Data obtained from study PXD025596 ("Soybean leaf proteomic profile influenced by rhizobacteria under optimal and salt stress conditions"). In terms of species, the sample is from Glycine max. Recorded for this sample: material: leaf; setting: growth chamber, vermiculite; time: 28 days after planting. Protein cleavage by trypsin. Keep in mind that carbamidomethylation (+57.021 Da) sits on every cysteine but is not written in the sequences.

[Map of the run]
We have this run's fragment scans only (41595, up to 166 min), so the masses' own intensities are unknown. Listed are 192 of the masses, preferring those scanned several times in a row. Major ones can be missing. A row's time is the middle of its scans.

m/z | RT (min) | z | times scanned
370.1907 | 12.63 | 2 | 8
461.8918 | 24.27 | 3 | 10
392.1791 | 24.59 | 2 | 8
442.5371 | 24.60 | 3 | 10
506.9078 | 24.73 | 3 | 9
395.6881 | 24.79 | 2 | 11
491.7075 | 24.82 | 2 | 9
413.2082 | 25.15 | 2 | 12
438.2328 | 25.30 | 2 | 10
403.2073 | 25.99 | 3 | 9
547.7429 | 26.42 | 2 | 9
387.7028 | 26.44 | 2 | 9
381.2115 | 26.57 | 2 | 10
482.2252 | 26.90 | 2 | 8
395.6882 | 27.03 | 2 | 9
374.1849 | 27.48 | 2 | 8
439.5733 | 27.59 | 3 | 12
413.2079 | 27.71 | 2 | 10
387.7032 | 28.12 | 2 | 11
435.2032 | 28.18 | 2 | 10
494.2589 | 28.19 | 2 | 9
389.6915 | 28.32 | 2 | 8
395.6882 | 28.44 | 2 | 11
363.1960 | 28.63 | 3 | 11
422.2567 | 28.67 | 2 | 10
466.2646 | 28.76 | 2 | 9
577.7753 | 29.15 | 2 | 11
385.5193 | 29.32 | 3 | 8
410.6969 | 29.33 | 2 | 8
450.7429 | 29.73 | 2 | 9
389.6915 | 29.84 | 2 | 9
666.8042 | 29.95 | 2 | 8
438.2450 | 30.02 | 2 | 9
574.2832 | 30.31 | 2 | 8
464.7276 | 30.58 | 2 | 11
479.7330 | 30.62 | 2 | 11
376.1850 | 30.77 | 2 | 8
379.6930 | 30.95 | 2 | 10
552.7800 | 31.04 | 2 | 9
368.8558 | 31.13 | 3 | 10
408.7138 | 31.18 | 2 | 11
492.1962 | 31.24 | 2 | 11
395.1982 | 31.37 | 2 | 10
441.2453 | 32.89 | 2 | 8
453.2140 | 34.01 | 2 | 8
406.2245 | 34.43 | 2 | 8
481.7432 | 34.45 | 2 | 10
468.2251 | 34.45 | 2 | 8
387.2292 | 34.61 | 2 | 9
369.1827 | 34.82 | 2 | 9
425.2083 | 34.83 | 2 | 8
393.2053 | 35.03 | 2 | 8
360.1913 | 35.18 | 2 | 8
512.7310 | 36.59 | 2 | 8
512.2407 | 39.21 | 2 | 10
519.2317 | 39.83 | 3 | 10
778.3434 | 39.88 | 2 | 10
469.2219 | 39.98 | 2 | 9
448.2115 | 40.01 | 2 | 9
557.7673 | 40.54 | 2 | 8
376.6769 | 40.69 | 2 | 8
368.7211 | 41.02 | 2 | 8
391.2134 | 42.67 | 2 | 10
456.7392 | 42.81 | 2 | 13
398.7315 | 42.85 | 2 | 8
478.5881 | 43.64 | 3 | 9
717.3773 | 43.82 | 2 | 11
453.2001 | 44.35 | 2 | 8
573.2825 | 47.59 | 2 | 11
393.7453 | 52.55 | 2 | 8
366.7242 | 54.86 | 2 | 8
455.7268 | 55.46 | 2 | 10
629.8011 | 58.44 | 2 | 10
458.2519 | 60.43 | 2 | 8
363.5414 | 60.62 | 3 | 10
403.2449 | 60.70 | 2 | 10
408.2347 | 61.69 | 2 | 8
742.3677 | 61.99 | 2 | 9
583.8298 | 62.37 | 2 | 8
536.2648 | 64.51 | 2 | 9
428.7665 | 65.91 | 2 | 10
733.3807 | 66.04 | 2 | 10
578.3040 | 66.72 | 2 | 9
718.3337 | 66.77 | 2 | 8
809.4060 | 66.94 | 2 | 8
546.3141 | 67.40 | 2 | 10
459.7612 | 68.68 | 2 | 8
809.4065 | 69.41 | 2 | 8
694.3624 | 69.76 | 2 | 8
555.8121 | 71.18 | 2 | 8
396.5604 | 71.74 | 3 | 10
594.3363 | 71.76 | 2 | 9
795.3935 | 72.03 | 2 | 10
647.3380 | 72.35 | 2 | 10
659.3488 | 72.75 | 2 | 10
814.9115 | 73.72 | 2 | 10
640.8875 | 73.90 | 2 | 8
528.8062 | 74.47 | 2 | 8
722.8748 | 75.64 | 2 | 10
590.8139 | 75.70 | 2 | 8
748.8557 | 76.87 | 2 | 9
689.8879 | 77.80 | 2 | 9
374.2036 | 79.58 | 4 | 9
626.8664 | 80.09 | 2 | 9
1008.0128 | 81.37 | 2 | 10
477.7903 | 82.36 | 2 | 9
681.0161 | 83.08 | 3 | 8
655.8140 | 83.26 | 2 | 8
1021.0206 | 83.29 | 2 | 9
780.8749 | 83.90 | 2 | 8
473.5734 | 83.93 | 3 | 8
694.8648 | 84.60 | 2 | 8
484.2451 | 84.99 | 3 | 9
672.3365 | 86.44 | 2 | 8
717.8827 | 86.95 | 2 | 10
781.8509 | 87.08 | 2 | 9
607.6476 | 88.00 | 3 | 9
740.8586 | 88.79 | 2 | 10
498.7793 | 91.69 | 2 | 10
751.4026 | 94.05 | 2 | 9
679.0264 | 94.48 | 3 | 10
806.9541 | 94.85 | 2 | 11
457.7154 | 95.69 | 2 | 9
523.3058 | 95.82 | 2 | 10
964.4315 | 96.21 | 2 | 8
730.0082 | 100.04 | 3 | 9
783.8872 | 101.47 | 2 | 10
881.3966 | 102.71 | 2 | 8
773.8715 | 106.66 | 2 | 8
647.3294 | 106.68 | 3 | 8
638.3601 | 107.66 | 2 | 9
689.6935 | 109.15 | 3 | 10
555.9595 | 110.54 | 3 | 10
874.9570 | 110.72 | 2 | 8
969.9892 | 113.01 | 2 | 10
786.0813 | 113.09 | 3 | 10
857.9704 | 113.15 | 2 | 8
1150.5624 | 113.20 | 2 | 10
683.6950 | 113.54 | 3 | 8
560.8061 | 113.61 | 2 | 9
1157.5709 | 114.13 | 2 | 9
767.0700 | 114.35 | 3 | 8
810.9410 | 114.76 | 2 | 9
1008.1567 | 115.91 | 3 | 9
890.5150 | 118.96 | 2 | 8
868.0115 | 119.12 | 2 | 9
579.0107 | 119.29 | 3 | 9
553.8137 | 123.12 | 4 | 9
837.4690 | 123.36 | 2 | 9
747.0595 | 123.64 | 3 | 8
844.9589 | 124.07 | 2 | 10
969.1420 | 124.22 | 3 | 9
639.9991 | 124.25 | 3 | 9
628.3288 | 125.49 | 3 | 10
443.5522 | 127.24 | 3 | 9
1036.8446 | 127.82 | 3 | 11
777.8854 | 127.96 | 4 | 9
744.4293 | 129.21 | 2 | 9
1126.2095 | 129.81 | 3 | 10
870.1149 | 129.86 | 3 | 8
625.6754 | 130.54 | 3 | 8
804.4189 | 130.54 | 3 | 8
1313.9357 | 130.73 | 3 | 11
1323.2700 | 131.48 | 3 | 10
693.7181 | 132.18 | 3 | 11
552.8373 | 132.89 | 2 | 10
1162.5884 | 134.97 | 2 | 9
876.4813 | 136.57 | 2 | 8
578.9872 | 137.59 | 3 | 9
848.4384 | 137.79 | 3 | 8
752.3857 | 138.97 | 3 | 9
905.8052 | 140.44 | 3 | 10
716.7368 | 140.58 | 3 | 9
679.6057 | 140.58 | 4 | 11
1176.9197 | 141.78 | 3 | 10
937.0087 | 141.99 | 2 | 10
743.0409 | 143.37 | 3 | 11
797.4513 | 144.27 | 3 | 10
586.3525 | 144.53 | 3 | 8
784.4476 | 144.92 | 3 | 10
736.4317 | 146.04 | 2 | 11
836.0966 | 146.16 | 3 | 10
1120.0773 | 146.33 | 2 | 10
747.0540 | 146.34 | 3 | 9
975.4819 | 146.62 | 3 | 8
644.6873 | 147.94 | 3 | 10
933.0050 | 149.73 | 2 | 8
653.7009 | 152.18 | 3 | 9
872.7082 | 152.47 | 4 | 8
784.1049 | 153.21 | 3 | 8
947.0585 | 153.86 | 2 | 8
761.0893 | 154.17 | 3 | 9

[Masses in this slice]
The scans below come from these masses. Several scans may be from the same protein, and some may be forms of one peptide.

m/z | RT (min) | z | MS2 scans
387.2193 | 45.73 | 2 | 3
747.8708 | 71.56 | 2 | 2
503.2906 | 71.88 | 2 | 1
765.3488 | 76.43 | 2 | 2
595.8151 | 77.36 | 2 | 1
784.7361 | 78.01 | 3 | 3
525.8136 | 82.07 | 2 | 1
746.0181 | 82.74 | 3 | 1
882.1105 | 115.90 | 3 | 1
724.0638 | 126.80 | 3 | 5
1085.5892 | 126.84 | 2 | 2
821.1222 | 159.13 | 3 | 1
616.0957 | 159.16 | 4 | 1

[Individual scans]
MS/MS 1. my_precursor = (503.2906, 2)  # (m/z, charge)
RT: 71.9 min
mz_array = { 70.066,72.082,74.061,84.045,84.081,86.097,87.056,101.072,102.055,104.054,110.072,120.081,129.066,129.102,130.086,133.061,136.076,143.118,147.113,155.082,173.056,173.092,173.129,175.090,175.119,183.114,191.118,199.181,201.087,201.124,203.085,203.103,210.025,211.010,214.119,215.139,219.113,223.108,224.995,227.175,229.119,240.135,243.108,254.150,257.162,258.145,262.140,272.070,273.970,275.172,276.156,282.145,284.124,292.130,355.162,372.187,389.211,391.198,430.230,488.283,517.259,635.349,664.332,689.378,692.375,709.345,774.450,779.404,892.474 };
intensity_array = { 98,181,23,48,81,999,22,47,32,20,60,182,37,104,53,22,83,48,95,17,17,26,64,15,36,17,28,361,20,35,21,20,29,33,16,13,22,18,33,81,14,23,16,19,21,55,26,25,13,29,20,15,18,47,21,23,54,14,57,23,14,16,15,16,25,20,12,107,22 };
What each peak is: 72.082 is V immonium, 84.045 is Q-NH3 immonium, 84.081 is K-NH3 immonium, 86.097 is L/I immonium, 87.056 is N immonium, 101.072 is Q immonium, 120.081 is F immonium, 129.102 is y1-H2O, 130.086 is y1-NH3, 147.113 is y1, 173.129 is internal LS-CO, 183.114 is internal LS-H2O, 199.181 is a2, 201.124 is internal LS, 214.119 is internal VN, 227.175 is b2, 243.108 is internal NQ, 257.162 is y2-H2O, 258.145 is y2-NH3, 275.172 is y2, 292.130 is internal SGF, 372.187 is y3-NH3, 389.211 is y3, 391.198 is internal SGFV, 488.283 is y4, 635.349 is y5, 692.375 is y6, 779.404 is y7, 892.474 is y8
First choice: LLSGFVNQK - firm

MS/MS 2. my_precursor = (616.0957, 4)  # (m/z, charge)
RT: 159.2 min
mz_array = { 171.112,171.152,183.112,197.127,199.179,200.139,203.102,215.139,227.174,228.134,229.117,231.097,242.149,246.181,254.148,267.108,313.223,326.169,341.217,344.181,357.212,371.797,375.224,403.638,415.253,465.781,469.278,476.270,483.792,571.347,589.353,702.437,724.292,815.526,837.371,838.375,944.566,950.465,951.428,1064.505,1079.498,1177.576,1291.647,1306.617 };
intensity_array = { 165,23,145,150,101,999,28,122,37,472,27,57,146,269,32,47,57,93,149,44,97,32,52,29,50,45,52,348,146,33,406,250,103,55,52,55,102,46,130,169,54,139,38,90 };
What each peak is: 171.112 is internal LG, 197.127 is internal LT-H2O, 199.179 is internal IL-CO, 200.139 is a2, 203.102 is internal TE-CO, 215.139 is internal LT, 227.174 is internal IL, 228.134 is b2, 229.117 is internal EV, 231.097 is internal TE, 242.149 is internal LGA, 246.181 is y2, 267.108 is internal EH, 313.223 is a3, 326.169 is internal LTE-H2O, 341.217 is b3, 344.181 is internal LTE, 357.212 is y3-H2O, 375.224 is y3, 469.278 is b5, 476.270 is y4, 571.347 is y5-H2O, 589.353 is y5, 702.437 is y6, 815.526 is y7, 944.566 is y8
First choice: NILGAVGAEAEHELIELLLTEVK - firm

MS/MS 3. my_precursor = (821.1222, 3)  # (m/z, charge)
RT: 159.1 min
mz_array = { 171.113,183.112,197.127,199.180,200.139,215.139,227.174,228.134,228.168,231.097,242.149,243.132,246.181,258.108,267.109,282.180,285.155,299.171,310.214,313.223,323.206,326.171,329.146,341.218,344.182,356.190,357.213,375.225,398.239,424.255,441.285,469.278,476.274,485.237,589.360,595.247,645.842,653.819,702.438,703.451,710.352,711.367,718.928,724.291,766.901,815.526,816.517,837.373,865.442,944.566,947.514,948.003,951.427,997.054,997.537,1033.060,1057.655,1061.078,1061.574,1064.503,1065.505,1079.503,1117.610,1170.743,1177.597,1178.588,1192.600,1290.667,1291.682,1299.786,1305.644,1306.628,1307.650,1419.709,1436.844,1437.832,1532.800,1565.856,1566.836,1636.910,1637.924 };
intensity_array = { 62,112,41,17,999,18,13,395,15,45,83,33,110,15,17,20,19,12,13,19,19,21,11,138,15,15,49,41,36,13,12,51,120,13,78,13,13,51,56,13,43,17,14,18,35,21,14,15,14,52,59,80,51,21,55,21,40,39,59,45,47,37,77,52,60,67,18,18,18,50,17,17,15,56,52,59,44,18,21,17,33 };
The same neutral mass as scan 2, at another charge and at about the same time. The peaks in common include scan 2's b5, y2, y3, y4, y5, y6, y7 and y8.
What each peak is: 171.113 is internal LG, 197.127 is internal LT-H2O, 199.180 is internal IL-CO, 200.139 is a2, 215.139 is internal LT, 227.174 is internal IL, 228.134 is b2, 231.097 is internal TE, 242.149 is internal LGA, 243.132 is internal EL, 246.181 is y2, 258.108 is internal GAE, 267.109 is internal EH, 285.155 is internal GAVG, 299.171 is internal AVGA, 313.223 is a3, 323.206 is b3-H2O, 326.171 is internal LTE-H2O, 329.146 is internal GAEA, 341.218 is b3, 344.182 is internal LTE, 357.213 is y3-H2O, 375.225 is y3, 398.239 is b4, 441.285 is a5, 469.278 is b5, 476.274 is y4, 589.360 is y5, 702.438 is y6, 718.928 is y12^2, 815.526 is y7, 944.566 is y8, 947.514 is y17^2, 997.054 is y18^2, 1057.655 is y9, 1061.078 is y20^2, 1061.574 is y20^2 13C, 1117.610 is y21^2, 1170.743 is y10, 1299.786 is y11, 1436.844 is y12, 1565.856 is y13, 1636.910 is y14, 1637.924 is y14 13C
First choice: NILGAVGAEAEHELIELLLTEVK - firm

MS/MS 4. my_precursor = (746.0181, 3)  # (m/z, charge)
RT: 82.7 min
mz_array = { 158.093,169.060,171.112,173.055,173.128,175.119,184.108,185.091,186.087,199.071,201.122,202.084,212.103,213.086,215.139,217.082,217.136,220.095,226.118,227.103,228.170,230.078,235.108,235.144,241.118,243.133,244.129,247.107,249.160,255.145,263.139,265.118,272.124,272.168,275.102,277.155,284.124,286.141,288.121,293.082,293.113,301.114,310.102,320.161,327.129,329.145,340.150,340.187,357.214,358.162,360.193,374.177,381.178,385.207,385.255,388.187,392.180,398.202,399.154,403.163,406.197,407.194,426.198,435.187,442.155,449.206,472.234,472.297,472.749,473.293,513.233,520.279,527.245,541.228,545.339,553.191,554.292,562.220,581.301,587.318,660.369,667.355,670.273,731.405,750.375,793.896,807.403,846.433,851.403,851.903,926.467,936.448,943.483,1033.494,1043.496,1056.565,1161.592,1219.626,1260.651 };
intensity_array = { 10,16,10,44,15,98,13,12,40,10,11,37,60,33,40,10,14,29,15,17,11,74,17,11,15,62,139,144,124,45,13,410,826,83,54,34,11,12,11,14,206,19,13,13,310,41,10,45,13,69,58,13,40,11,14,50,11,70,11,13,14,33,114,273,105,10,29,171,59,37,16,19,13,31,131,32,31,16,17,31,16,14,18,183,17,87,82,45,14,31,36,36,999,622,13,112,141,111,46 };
What each peak is: 158.093 is y1-NH3, 175.119 is y1, 255.145 is y2-NH3, 265.118 is a2, 272.168 is y2, 275.102 is b2-H2O, 284.124 is internal PEG, 293.113 is b2, 327.129 is internal DPN, 329.145 is internal NDV, 340.150 is internal IED-H2O, 358.162 is internal IED, 385.255 is y3, 388.187 is b3-H2O, 406.197 is b3, 426.198 is internal PNDV, 442.155 is internal DPND, 472.297 is y4, 554.292 is internal PNDVK, 581.301 is y10^2, 587.318 is y5, 750.375 is y6, 793.896 is y14^2, 807.403 is y7, 851.403 is y15^2, 936.448 is y8, 1033.494 is y9, 1161.592 is y10, 1260.651 is y11
First choice: EYIEDPNDVKPEGYDSIPR - firm

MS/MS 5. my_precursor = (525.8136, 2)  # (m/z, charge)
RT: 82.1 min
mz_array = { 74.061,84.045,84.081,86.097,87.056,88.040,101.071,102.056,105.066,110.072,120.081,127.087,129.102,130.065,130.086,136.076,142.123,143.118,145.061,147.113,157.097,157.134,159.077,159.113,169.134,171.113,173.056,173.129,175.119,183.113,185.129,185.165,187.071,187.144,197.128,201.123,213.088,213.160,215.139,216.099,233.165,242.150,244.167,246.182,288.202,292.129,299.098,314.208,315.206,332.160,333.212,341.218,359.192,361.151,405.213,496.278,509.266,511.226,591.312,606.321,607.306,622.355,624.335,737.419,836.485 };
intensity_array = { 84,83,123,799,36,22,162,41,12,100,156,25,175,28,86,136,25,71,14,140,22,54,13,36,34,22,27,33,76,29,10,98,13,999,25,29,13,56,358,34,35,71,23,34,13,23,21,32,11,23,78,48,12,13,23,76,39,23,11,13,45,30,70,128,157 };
What each peak is: 74.061 is a1, 84.045 is Q-NH3 immonium, 84.081 is K-NH3 immonium, 86.097 is L/I immonium, 101.071 is Q immonium, 129.102 is y1-H2O, 130.086 is y1-NH3, 136.076 is Y immonium, 147.113 is y1, 185.165 is internal LV-CO, 187.144 is a2, 197.128 is b2-H2O, 213.160 is internal LV, 215.139 is b2, 242.150 is internal LQ, 246.182 is y2, 292.129 is internal QY, 314.208 is b3, 315.206 is y3-H2O, 333.212 is y3, 341.218 is internal VLQ, 405.213 is internal LQY, 496.278 is y4, 606.321 is y5-H2O, 607.306 is y5-NH3, 624.335 is y5, 737.419 is y6, 836.485 is y7
First choice: TLVLQYSVK - firm

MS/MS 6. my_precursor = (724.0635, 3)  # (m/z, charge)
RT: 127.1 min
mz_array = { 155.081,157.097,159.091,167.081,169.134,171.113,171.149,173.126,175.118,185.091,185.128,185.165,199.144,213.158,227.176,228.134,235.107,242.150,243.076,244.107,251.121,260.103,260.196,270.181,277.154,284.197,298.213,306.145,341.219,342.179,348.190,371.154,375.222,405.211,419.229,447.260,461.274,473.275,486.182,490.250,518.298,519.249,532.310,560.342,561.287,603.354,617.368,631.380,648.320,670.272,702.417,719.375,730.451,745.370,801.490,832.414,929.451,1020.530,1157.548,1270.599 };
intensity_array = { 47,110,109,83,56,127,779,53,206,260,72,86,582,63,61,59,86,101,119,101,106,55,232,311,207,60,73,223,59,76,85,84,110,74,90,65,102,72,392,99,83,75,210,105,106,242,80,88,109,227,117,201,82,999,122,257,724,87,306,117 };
What each peak is: 157.097 is internal PS-CO, 167.081 is internal PS-H2O, 171.113 is internal VA, 171.149 is a2, 185.091 is internal PS, 185.128 is internal LA, 185.165 is internal VL-CO, 199.144 is b2, 213.158 is internal VL, 227.176 is internal LL, 228.134 is internal LGG, 235.107 is internal AY, 242.150 is internal VAA, 260.196 is y2, 270.181 is b3, 277.154 is internal YL, 284.197 is internal LAV, 298.213 is internal LLA, 306.145 is internal AAY, 341.219 is b4, 342.179 is internal LGGN, 348.190 is internal AYL, 371.154 is internal PSAD, 375.222 is y3, 405.211 is internal VAAY, 419.229 is internal AAYL, 461.274 is internal AYLL, 486.182 is internal PSADD, 490.250 is y4, 561.287 is y5, 617.368 is b6, 648.320 is y6, 730.451 is b7, 745.370 is y7, 801.490 is b8, 832.414 is y8, 929.451 is y9, 1157.548 is y12
First choice: VVAAYLLAVLGGNPSPSADDIK - firm

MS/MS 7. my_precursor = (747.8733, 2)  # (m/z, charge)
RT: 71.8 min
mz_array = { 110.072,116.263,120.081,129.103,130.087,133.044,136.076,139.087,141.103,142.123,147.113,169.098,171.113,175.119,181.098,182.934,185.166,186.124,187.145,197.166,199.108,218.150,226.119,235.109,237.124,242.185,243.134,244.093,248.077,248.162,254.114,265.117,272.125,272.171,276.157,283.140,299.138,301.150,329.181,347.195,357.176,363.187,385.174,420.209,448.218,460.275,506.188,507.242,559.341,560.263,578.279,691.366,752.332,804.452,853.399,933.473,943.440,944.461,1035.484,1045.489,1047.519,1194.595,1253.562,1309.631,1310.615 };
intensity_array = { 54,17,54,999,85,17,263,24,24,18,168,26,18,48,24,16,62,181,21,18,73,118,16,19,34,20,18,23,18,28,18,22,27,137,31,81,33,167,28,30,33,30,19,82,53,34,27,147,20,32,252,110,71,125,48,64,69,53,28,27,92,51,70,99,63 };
What each peak is: 120.081 is F immonium, 129.103 is y1-H2O, 130.087 is y1-NH3, 147.113 is y1, 169.098 is b2-NH3, 186.124 is b2, 243.134 is internal EL, 244.093 is internal NE, 276.157 is y2, 283.140 is b3-H2O, 301.150 is b3, 329.181 is internal LASG, 357.176 is internal NEL, 363.187 is y3, 420.209 is y4, 448.218 is b4, 506.188 is internal DFNE, 507.242 is y5, 560.263 is y6-H2O, 578.279 is y6, 691.366 is y7, 804.452 is y8, 933.473 is y9, 1047.519 is y10, 1194.595 is y11, 1309.631 is y12
First choice: GKDFNELLASGSEK - tentative or GKDFNELIASGSEK - tentative

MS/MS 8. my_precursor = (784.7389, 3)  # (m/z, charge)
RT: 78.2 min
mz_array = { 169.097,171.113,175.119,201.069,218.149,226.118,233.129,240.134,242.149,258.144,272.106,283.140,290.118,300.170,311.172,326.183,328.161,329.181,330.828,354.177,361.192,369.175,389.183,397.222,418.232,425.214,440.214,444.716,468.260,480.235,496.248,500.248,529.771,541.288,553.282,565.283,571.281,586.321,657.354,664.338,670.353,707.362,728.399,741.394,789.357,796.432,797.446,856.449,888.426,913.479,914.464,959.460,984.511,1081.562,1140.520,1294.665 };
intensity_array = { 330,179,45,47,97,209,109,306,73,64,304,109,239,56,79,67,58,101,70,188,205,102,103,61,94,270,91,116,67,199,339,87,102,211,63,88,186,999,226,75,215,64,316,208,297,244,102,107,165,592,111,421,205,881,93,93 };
What each peak is: 169.097 is internal AP, 171.113 is internal AV, 201.069 is b2-H2O, 218.149 is y2, 226.118 is internal PAG, 240.134 is internal AAP, 242.149 is internal AAV, 258.144 is internal SAV, 272.106 is b3-H2O, 283.140 is internal PAGG, 290.118 is b3, 311.172 is internal AAAP, 329.181 is y7^2, 354.177 is internal PAGGA, 361.192 is a4, 369.175 is internal PAAE, 389.183 is b4, 418.232 is y4, 425.214 is internal PAGGAA, 440.214 is internal PAAEA, 541.288 is y13^2, 586.321 is y6, 657.354 is y7, 728.399 is y8, 789.357 is b10, 856.449 is y10, 888.426 is b11, 913.479 is y11, 959.460 is b12, 984.511 is y12, 1081.562 is y13, 1294.665 is y16
First choice: MSAVSGGGAAVAVAAAPAGGAAAPAAEAK - firm

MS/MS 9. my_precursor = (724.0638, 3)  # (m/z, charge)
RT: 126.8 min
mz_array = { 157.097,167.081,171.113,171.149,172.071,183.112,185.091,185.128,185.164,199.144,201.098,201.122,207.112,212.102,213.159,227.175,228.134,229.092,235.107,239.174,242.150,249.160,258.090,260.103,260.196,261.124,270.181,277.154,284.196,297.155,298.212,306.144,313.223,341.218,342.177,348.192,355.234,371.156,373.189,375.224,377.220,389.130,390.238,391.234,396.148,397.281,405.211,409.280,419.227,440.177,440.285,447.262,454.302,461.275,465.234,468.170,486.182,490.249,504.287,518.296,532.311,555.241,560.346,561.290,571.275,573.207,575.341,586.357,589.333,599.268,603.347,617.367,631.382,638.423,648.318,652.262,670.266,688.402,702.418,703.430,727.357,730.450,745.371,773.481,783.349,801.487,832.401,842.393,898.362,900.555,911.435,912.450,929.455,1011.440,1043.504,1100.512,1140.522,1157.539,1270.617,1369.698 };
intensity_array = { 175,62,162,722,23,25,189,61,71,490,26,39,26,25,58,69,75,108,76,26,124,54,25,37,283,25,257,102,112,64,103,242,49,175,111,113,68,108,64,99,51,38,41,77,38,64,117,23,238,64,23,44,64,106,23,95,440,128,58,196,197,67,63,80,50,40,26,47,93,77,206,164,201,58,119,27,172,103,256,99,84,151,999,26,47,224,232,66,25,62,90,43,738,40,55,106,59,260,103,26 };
The same precursor as scan 6 and at about the same time. Shared peaks include scan 6's y3, y4, y5, y6, y7, y8, y9 and y12.
What each peak is: 157.097 is internal PS-CO, 167.081 is internal PS-H2O, 171.113 is internal VA, 171.149 is a2, 172.071 is internal GN, 185.091 is internal PS, 185.128 is internal LA, 185.164 is internal VL-CO, 199.144 is b2, 207.112 is internal AY-CO, 212.102 is internal NP, 213.159 is internal VL, 227.175 is internal LL, 228.134 is internal LGG, 229.092 is internal GGN, 235.107 is internal AY, 242.150 is internal VAA, 249.160 is internal YL-CO, 260.196 is y2, 270.181 is b3, 277.154 is internal YL, 284.196 is internal LAV, 298.212 is internal LLA, 306.144 is internal AAY, 313.223 is a4, 341.218 is b4, 342.177 is internal LGGN, 348.192 is internal AYL, 371.156 is internal PSAD, 373.189 is y7^2, 375.224 is y3, 389.130 is internal SADD, 390.238 is internal YLL, 397.281 is internal LLAV, 405.211 is internal VAAY, 419.227 is internal AAYL, 461.275 is internal AYLL, 465.234 is y9^2, 486.182 is internal PSADD, 490.249 is y4, 504.287 is b5, 555.241 is internal PSPSAD, 561.290 is y5, 599.268 is internal PSADDI, 617.367 is b6, 648.318 is y6, 727.357 is y7-H2O, 730.450 is b7, 745.371 is y7, 801.487 is b8, 832.401 is y8, 900.555 is b9, 911.435 is y9-H2O, 929.455 is y9, 1043.504 is y10, 1100.512 is y11, 1140.522 is y12-NH3, 1157.539 is y12, 1270.617 is y13, 1369.698 is y14
First choice: VVAAYLLAVLGGNPSPSADDIK - firm

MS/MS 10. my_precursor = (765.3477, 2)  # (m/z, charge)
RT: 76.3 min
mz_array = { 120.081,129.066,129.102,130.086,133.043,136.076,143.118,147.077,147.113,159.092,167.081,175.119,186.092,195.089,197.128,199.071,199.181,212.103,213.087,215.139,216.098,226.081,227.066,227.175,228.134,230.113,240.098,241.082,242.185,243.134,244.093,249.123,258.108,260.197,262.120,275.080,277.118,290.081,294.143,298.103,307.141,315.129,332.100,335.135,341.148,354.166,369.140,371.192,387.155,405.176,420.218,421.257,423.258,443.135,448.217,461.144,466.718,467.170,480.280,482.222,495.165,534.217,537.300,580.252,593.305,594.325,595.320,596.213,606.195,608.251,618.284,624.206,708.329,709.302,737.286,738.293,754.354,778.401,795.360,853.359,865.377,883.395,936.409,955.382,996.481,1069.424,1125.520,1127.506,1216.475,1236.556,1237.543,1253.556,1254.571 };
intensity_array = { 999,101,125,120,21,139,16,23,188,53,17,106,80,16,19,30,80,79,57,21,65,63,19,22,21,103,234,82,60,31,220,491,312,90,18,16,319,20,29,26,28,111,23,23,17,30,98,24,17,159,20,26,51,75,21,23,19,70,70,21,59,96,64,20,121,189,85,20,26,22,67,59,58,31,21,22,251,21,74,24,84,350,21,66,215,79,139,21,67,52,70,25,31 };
What each peak is: 120.081 is F immonium, 129.102 is y1-H2O, 130.086 is y1-NH3, 133.043 is C(cam) immonium, 136.076 is Y immonium, 147.113 is y1, 215.139 is internal EI-CO, 230.113 is internal EQ-CO, 240.098 is internal EQ-H2O, 242.185 is y2-H2O, 243.134 is internal EI, 249.123 is a2, 258.108 is internal EQ, 260.197 is y2, 275.080 is internal CGG, 277.118 is b2, 290.081 is internal EC, 332.100 is internal CGGG, 335.135 is internal GGGY, 371.192 is internal QEI, 405.176 is b3, 423.258 is y3, 480.280 is y4, 534.217 is b4, 537.300 is y5, 594.325 is y6, 618.284 is y11-H2O^2, 754.354 is y7, 865.377 is y8-H2O, 883.395 is y8, 996.481 is y9, 1125.520 is y10, 1236.556 is y11-NH3
First choice: FEQEIECGGGYIK - firm

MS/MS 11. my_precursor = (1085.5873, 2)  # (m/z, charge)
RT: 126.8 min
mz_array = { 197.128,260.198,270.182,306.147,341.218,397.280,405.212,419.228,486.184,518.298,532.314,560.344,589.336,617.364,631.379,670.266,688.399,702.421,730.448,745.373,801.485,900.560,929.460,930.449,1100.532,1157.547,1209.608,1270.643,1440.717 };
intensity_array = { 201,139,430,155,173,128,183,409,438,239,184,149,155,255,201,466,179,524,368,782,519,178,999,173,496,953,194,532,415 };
Same neutral mass as scan 6, in a different charge state and at about the same time. Recurring here: scan 6's b4, b6, b7, b8, y2, y7, y9 and y12.
What each peak is: 260.198 is y2, 270.182 is b3, 306.147 is internal AAY, 341.218 is b4, 397.280 is internal LLAV, 405.212 is internal VAAY, 419.228 is internal AAYL, 486.184 is internal PSADD, 617.364 is b6, 730.448 is b7, 745.373 is y7, 801.485 is b8, 900.560 is b9, 929.460 is y9, 1100.532 is y11, 1157.547 is y12, 1270.643 is y13, 1440.717 is y15
First choice: VVAAYLLAVLGGNPSPSADDIK - firm

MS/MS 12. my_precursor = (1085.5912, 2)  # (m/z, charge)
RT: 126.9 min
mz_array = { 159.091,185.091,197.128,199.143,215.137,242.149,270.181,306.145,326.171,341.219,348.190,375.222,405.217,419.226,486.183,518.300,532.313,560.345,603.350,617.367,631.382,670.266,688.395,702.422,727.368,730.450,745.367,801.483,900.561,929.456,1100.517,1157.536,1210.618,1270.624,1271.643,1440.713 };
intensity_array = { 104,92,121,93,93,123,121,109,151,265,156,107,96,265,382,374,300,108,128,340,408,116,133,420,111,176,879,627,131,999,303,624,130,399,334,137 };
Same neutral mass as scan 6, in a different charge state and at about the same time. The peaks in common include scan 6's b4, b6, b7, b8, y3, y7, y9 and y12.
What each peak is: 185.091 is internal PS, 199.143 is b2, 242.149 is internal VAA, 270.181 is b3, 306.145 is internal AAY, 341.219 is b4, 348.190 is internal AYL, 375.222 is y3, 419.226 is internal AAYL, 486.183 is internal PSADD, 617.367 is b6, 727.368 is y7-H2O, 730.450 is b7, 745.367 is y7, 801.483 is b8, 900.561 is b9, 929.456 is y9, 1100.517 is y11, 1157.536 is y12, 1270.624 is y13, 1440.713 is y15
First choice: VVAAYLLAVLGGNPSPSADDIK - firm

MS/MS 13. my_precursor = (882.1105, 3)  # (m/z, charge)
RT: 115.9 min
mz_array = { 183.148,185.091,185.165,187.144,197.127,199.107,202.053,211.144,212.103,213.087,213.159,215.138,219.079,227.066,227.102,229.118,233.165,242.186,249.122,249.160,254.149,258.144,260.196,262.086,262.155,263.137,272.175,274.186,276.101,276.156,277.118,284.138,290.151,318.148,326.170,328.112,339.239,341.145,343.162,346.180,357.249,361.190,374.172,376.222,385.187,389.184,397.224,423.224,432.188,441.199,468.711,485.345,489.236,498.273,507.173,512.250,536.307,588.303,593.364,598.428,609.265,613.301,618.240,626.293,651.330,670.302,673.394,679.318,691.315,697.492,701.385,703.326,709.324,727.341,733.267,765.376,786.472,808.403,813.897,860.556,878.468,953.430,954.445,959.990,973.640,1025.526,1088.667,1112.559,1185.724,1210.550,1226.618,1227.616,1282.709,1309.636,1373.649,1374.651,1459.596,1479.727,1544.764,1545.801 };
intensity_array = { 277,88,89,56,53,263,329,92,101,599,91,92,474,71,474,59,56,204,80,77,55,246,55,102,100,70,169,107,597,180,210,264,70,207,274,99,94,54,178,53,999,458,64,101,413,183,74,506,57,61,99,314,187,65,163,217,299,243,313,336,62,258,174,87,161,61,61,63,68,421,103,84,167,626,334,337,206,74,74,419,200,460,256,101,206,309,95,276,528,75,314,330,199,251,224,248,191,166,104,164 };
What each peak is: 199.107 is b2, 242.186 is y2-H2O, 260.196 is y2, 326.170 is internal PDL, 328.112 is internal DDP, 339.239 is y3-H2O, 341.145 is internal NPE, 343.162 is internal IDN, 357.249 is y3, 374.172 is internal PEF, 376.222 is internal LYV, 385.187 is b3, 397.224 is internal PWI, 441.199 is internal DPDL, 485.345 is y4, 489.236 is internal PDLY, 498.273 is b4, 507.173 is internal FEDD, 512.250 is internal PWID, 588.303 is internal PDLYV, 593.364 is y10^2, 598.428 is y5, 613.301 is b5, 618.240 is internal PEFED, 626.293 is internal PWIDN, 697.492 is y6, 701.385 is internal PDLYVL, 709.324 is b6-H2O, 727.341 is b6, 733.267 is internal PEFEDD, 860.556 is y7, 953.430 is b8, 973.640 is y8, 1088.667 is y9, 1185.724 is y10, 1459.596 is b12
First choice: TPWIDNPEFEDDPDLYVLKPIK - firm
Probably co-isolated: AM[Oxidation]GIM[Oxidation]NSFINDIFEK (2+), giving 219.079 is b2, 276.101 is b3, 276.156 is y2, 389.184 is b4, 423.224 is y3, 536.307 is y4, 651.330 is y5, 765.376 is y6, 1025.526 is y8, 1112.559 is y9

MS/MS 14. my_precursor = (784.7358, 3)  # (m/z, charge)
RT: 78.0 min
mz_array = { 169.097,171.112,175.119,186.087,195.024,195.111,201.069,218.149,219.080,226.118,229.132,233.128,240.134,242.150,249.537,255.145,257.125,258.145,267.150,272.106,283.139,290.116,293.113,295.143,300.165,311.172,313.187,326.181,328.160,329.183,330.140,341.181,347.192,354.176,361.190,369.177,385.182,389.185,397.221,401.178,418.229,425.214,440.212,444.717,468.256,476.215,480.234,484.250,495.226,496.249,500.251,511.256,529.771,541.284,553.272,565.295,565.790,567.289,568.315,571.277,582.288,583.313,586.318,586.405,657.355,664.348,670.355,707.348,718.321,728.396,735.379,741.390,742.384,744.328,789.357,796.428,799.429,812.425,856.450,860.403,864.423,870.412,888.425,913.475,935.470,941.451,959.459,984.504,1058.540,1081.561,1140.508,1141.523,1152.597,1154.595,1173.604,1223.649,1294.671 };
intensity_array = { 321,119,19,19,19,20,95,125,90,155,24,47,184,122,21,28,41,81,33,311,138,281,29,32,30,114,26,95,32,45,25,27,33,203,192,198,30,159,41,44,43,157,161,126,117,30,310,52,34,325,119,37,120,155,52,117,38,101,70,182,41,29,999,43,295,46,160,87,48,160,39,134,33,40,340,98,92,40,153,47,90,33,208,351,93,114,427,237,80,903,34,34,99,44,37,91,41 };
The same precursor as scan 8 and at about the same time. The peaks in common include scan 8's y7^2, y8, y10, y11, y12, y13, y13^2 and y16.
What each peak is: 169.097 is internal AP, 171.112 is internal AV, 186.087 is internal GGA, 201.069 is b2-H2O, 218.149 is y2, 219.080 is b2, 226.118 is internal PAG, 240.134 is internal AAP, 242.150 is internal AAV, 257.125 is internal GGAA, 258.145 is internal SAV, 272.106 is b3-H2O, 283.139 is internal PAGG, 290.116 is b3, 311.172 is internal AAAP, 313.187 is internal AAVA, 329.183 is y7^2, 347.192 is y3, 354.176 is internal PAGGA, 361.190 is a4, 369.177 is internal PAAE, 389.185 is b4, 418.229 is y4, 425.214 is internal PAGGAA, 440.212 is internal PAAEA, 476.215 is b5, 484.250 is y12-NH3^2, 541.284 is y13^2, 586.318 is y6, 657.355 is y7, 718.321 is b9, 728.396 is y8, 789.357 is b10, 799.429 is y9, 856.450 is y10, 870.412 is b11-H2O, 888.425 is b11, 913.475 is y11, 941.451 is b12-H2O, 959.459 is b12, 984.504 is y12, 1081.561 is y13, 1152.597 is y14, 1294.671 is y16
First choice: MSAVSGGGAAVAVAAAPAGGAAAPAAEAK - firm

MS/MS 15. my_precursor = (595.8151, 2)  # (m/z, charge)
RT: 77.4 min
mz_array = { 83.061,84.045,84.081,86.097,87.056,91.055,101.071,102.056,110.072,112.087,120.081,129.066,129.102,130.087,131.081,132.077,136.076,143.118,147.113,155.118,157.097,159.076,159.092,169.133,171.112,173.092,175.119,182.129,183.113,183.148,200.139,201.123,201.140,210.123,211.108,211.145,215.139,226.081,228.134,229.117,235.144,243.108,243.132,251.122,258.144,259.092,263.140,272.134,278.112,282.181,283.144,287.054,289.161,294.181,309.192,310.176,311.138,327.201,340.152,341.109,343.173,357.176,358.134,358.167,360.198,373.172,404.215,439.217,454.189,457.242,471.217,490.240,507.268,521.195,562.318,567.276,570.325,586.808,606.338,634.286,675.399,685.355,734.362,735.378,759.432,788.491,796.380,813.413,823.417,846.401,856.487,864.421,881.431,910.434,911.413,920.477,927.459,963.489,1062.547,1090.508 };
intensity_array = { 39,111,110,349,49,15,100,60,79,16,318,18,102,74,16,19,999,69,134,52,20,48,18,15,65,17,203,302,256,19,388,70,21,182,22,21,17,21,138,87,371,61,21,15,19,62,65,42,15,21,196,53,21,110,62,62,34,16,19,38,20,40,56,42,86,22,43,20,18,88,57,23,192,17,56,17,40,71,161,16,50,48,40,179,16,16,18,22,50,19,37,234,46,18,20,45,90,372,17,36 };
What each peak is: 84.045 is E-H2O immonium, 87.056 is N immonium, 101.071 is a1, 102.056 is E immonium, 112.087 is R-NH3 immonium, 120.081 is F immonium, 175.119 is y1, 200.139 is a2, 210.123 is b2-H2O, 211.108 is b2-NH3, 228.134 is b2, 272.134 is y2-NH3, 289.161 is y2, 309.192 is b3-H2O, 310.176 is b3-NH3, 327.201 is b3, 343.173 is y3-NH3, 360.198 is y3, 439.217 is b4-NH3, 490.240 is y4-NH3, 507.268 is y4, 567.276 is b5-H2O, 586.808 is p-H2O^2, 606.338 is y5, 735.378 is y6, 813.413 is b7-H2O, 864.421 is y7, 963.489 is y8
First choice: QVVEEVFANR - good
Probably co-isolated: VYNQDLYFK (2+), giving 147.113 is y1, 263.140 is b2, 294.181 is y2, 457.242 is y3, 570.325 is y4, 685.355 is y5, 927.459 is y7

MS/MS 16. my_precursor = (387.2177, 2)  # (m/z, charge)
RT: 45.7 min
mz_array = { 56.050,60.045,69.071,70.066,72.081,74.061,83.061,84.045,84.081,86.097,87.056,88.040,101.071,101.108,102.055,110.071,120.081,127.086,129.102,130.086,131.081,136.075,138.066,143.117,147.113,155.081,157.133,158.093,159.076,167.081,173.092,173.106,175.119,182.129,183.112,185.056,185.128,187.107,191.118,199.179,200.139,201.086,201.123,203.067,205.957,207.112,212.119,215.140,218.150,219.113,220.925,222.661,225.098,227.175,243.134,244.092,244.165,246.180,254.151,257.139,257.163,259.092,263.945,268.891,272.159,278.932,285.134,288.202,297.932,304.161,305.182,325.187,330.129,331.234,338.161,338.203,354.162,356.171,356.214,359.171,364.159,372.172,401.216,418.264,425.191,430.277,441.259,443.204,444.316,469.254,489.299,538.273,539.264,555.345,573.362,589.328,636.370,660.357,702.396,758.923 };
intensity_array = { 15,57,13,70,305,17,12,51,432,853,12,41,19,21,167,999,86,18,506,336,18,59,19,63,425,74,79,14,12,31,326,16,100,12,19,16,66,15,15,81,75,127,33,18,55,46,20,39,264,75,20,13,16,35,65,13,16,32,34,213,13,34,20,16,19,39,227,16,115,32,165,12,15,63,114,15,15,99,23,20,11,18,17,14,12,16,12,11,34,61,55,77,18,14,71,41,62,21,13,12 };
What each peak is: 60.045 is S immonium, 84.081 is K-NH3 immonium, 86.097 is L/I immonium, 101.108 is K immonium, 110.071 is H immonium, 120.081 is F immonium, 129.102 is y1-H2O, 130.086 is y1-NH3, 131.081 is internal SA-CO, 147.113 is y1, 157.133 is internal AI-CO, 159.076 is internal SA, 185.128 is internal AI, 191.118 is internal FA-CO, 200.139 is y2-H2O, 201.123 is y2-NH3, 218.150 is y2, 219.113 is internal FA, 254.151 is internal AIS-H2O, 257.139 is a2, 272.159 is internal AIS, 285.134 is b2, 305.182 is y3, 338.161 is b3-H2O, 356.171 is b3, 418.264 is y4, 441.259 is a4, 469.254 is b4, 489.299 is y5, 538.273 is b5-H2O, 636.370 is y6
First choice: HFAISAK - firm

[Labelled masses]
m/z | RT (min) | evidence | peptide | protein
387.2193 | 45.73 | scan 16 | HFAISAK | Calreticulin (A0A0R0IIX2)
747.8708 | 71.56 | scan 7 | GKDFNELLASGSEK (I or L uncertain) | Uncharacterized protein (K7M324)
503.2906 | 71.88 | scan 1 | LLSGFVNQK | Calreticulin (A0A0R0IIX2)
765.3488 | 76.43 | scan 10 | FEQEIECGGGYIK | Calreticulin (A0A0R0IIX2)
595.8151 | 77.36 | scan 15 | QVVEEVFANR | Calreticulin (A0A0R0IIX2)
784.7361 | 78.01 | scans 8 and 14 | MSAVSGGGAAVAVAAAPAGGAAAPAAEAK | a variant or close relative of Uncharacterized protein (K7M324)
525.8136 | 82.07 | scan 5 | TLVLQYSVK | Calreticulin (A0A0R0IIX2)
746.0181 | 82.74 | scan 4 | EYIEDPNDVKPEGYDSIPR | Calreticulin (A0A0R0IIX2)
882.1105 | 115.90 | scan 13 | TPWIDNPEFEDDPDLYVLKPIK | Calreticulin (A0A0R0IIX2)
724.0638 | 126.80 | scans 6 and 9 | VVAAYLLAVLGGNPSPSADDIK | Uncharacterized protein (K7M324)
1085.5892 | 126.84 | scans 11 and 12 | VVAAYLLAVLGGNPSPSADDIK | Uncharacterized protein (K7M324)
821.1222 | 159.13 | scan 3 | NILGAVGAEAEHELIELLLTEVK | Uncharacterized protein (K7M324)
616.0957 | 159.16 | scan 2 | NILGAVGAEAEHELIELLLTEVK | Uncharacterized protein (K7M324)

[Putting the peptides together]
- Scans 1, 4, 5, 10, 13, 15 and 16: 7 peptides of Calreticulin (LOC100776652, A0A0R0IIX2). These scans cover residues 81-87, 97-127, 230-248, 299-320 and 349-358 of its 439 residues.
- Scans 2, 3, 6, 7, 8, 9, 11, 12 and 14: 4 peptides of Uncharacterized protein (GLYMA_13G318200, K7M324) or of its close relatives.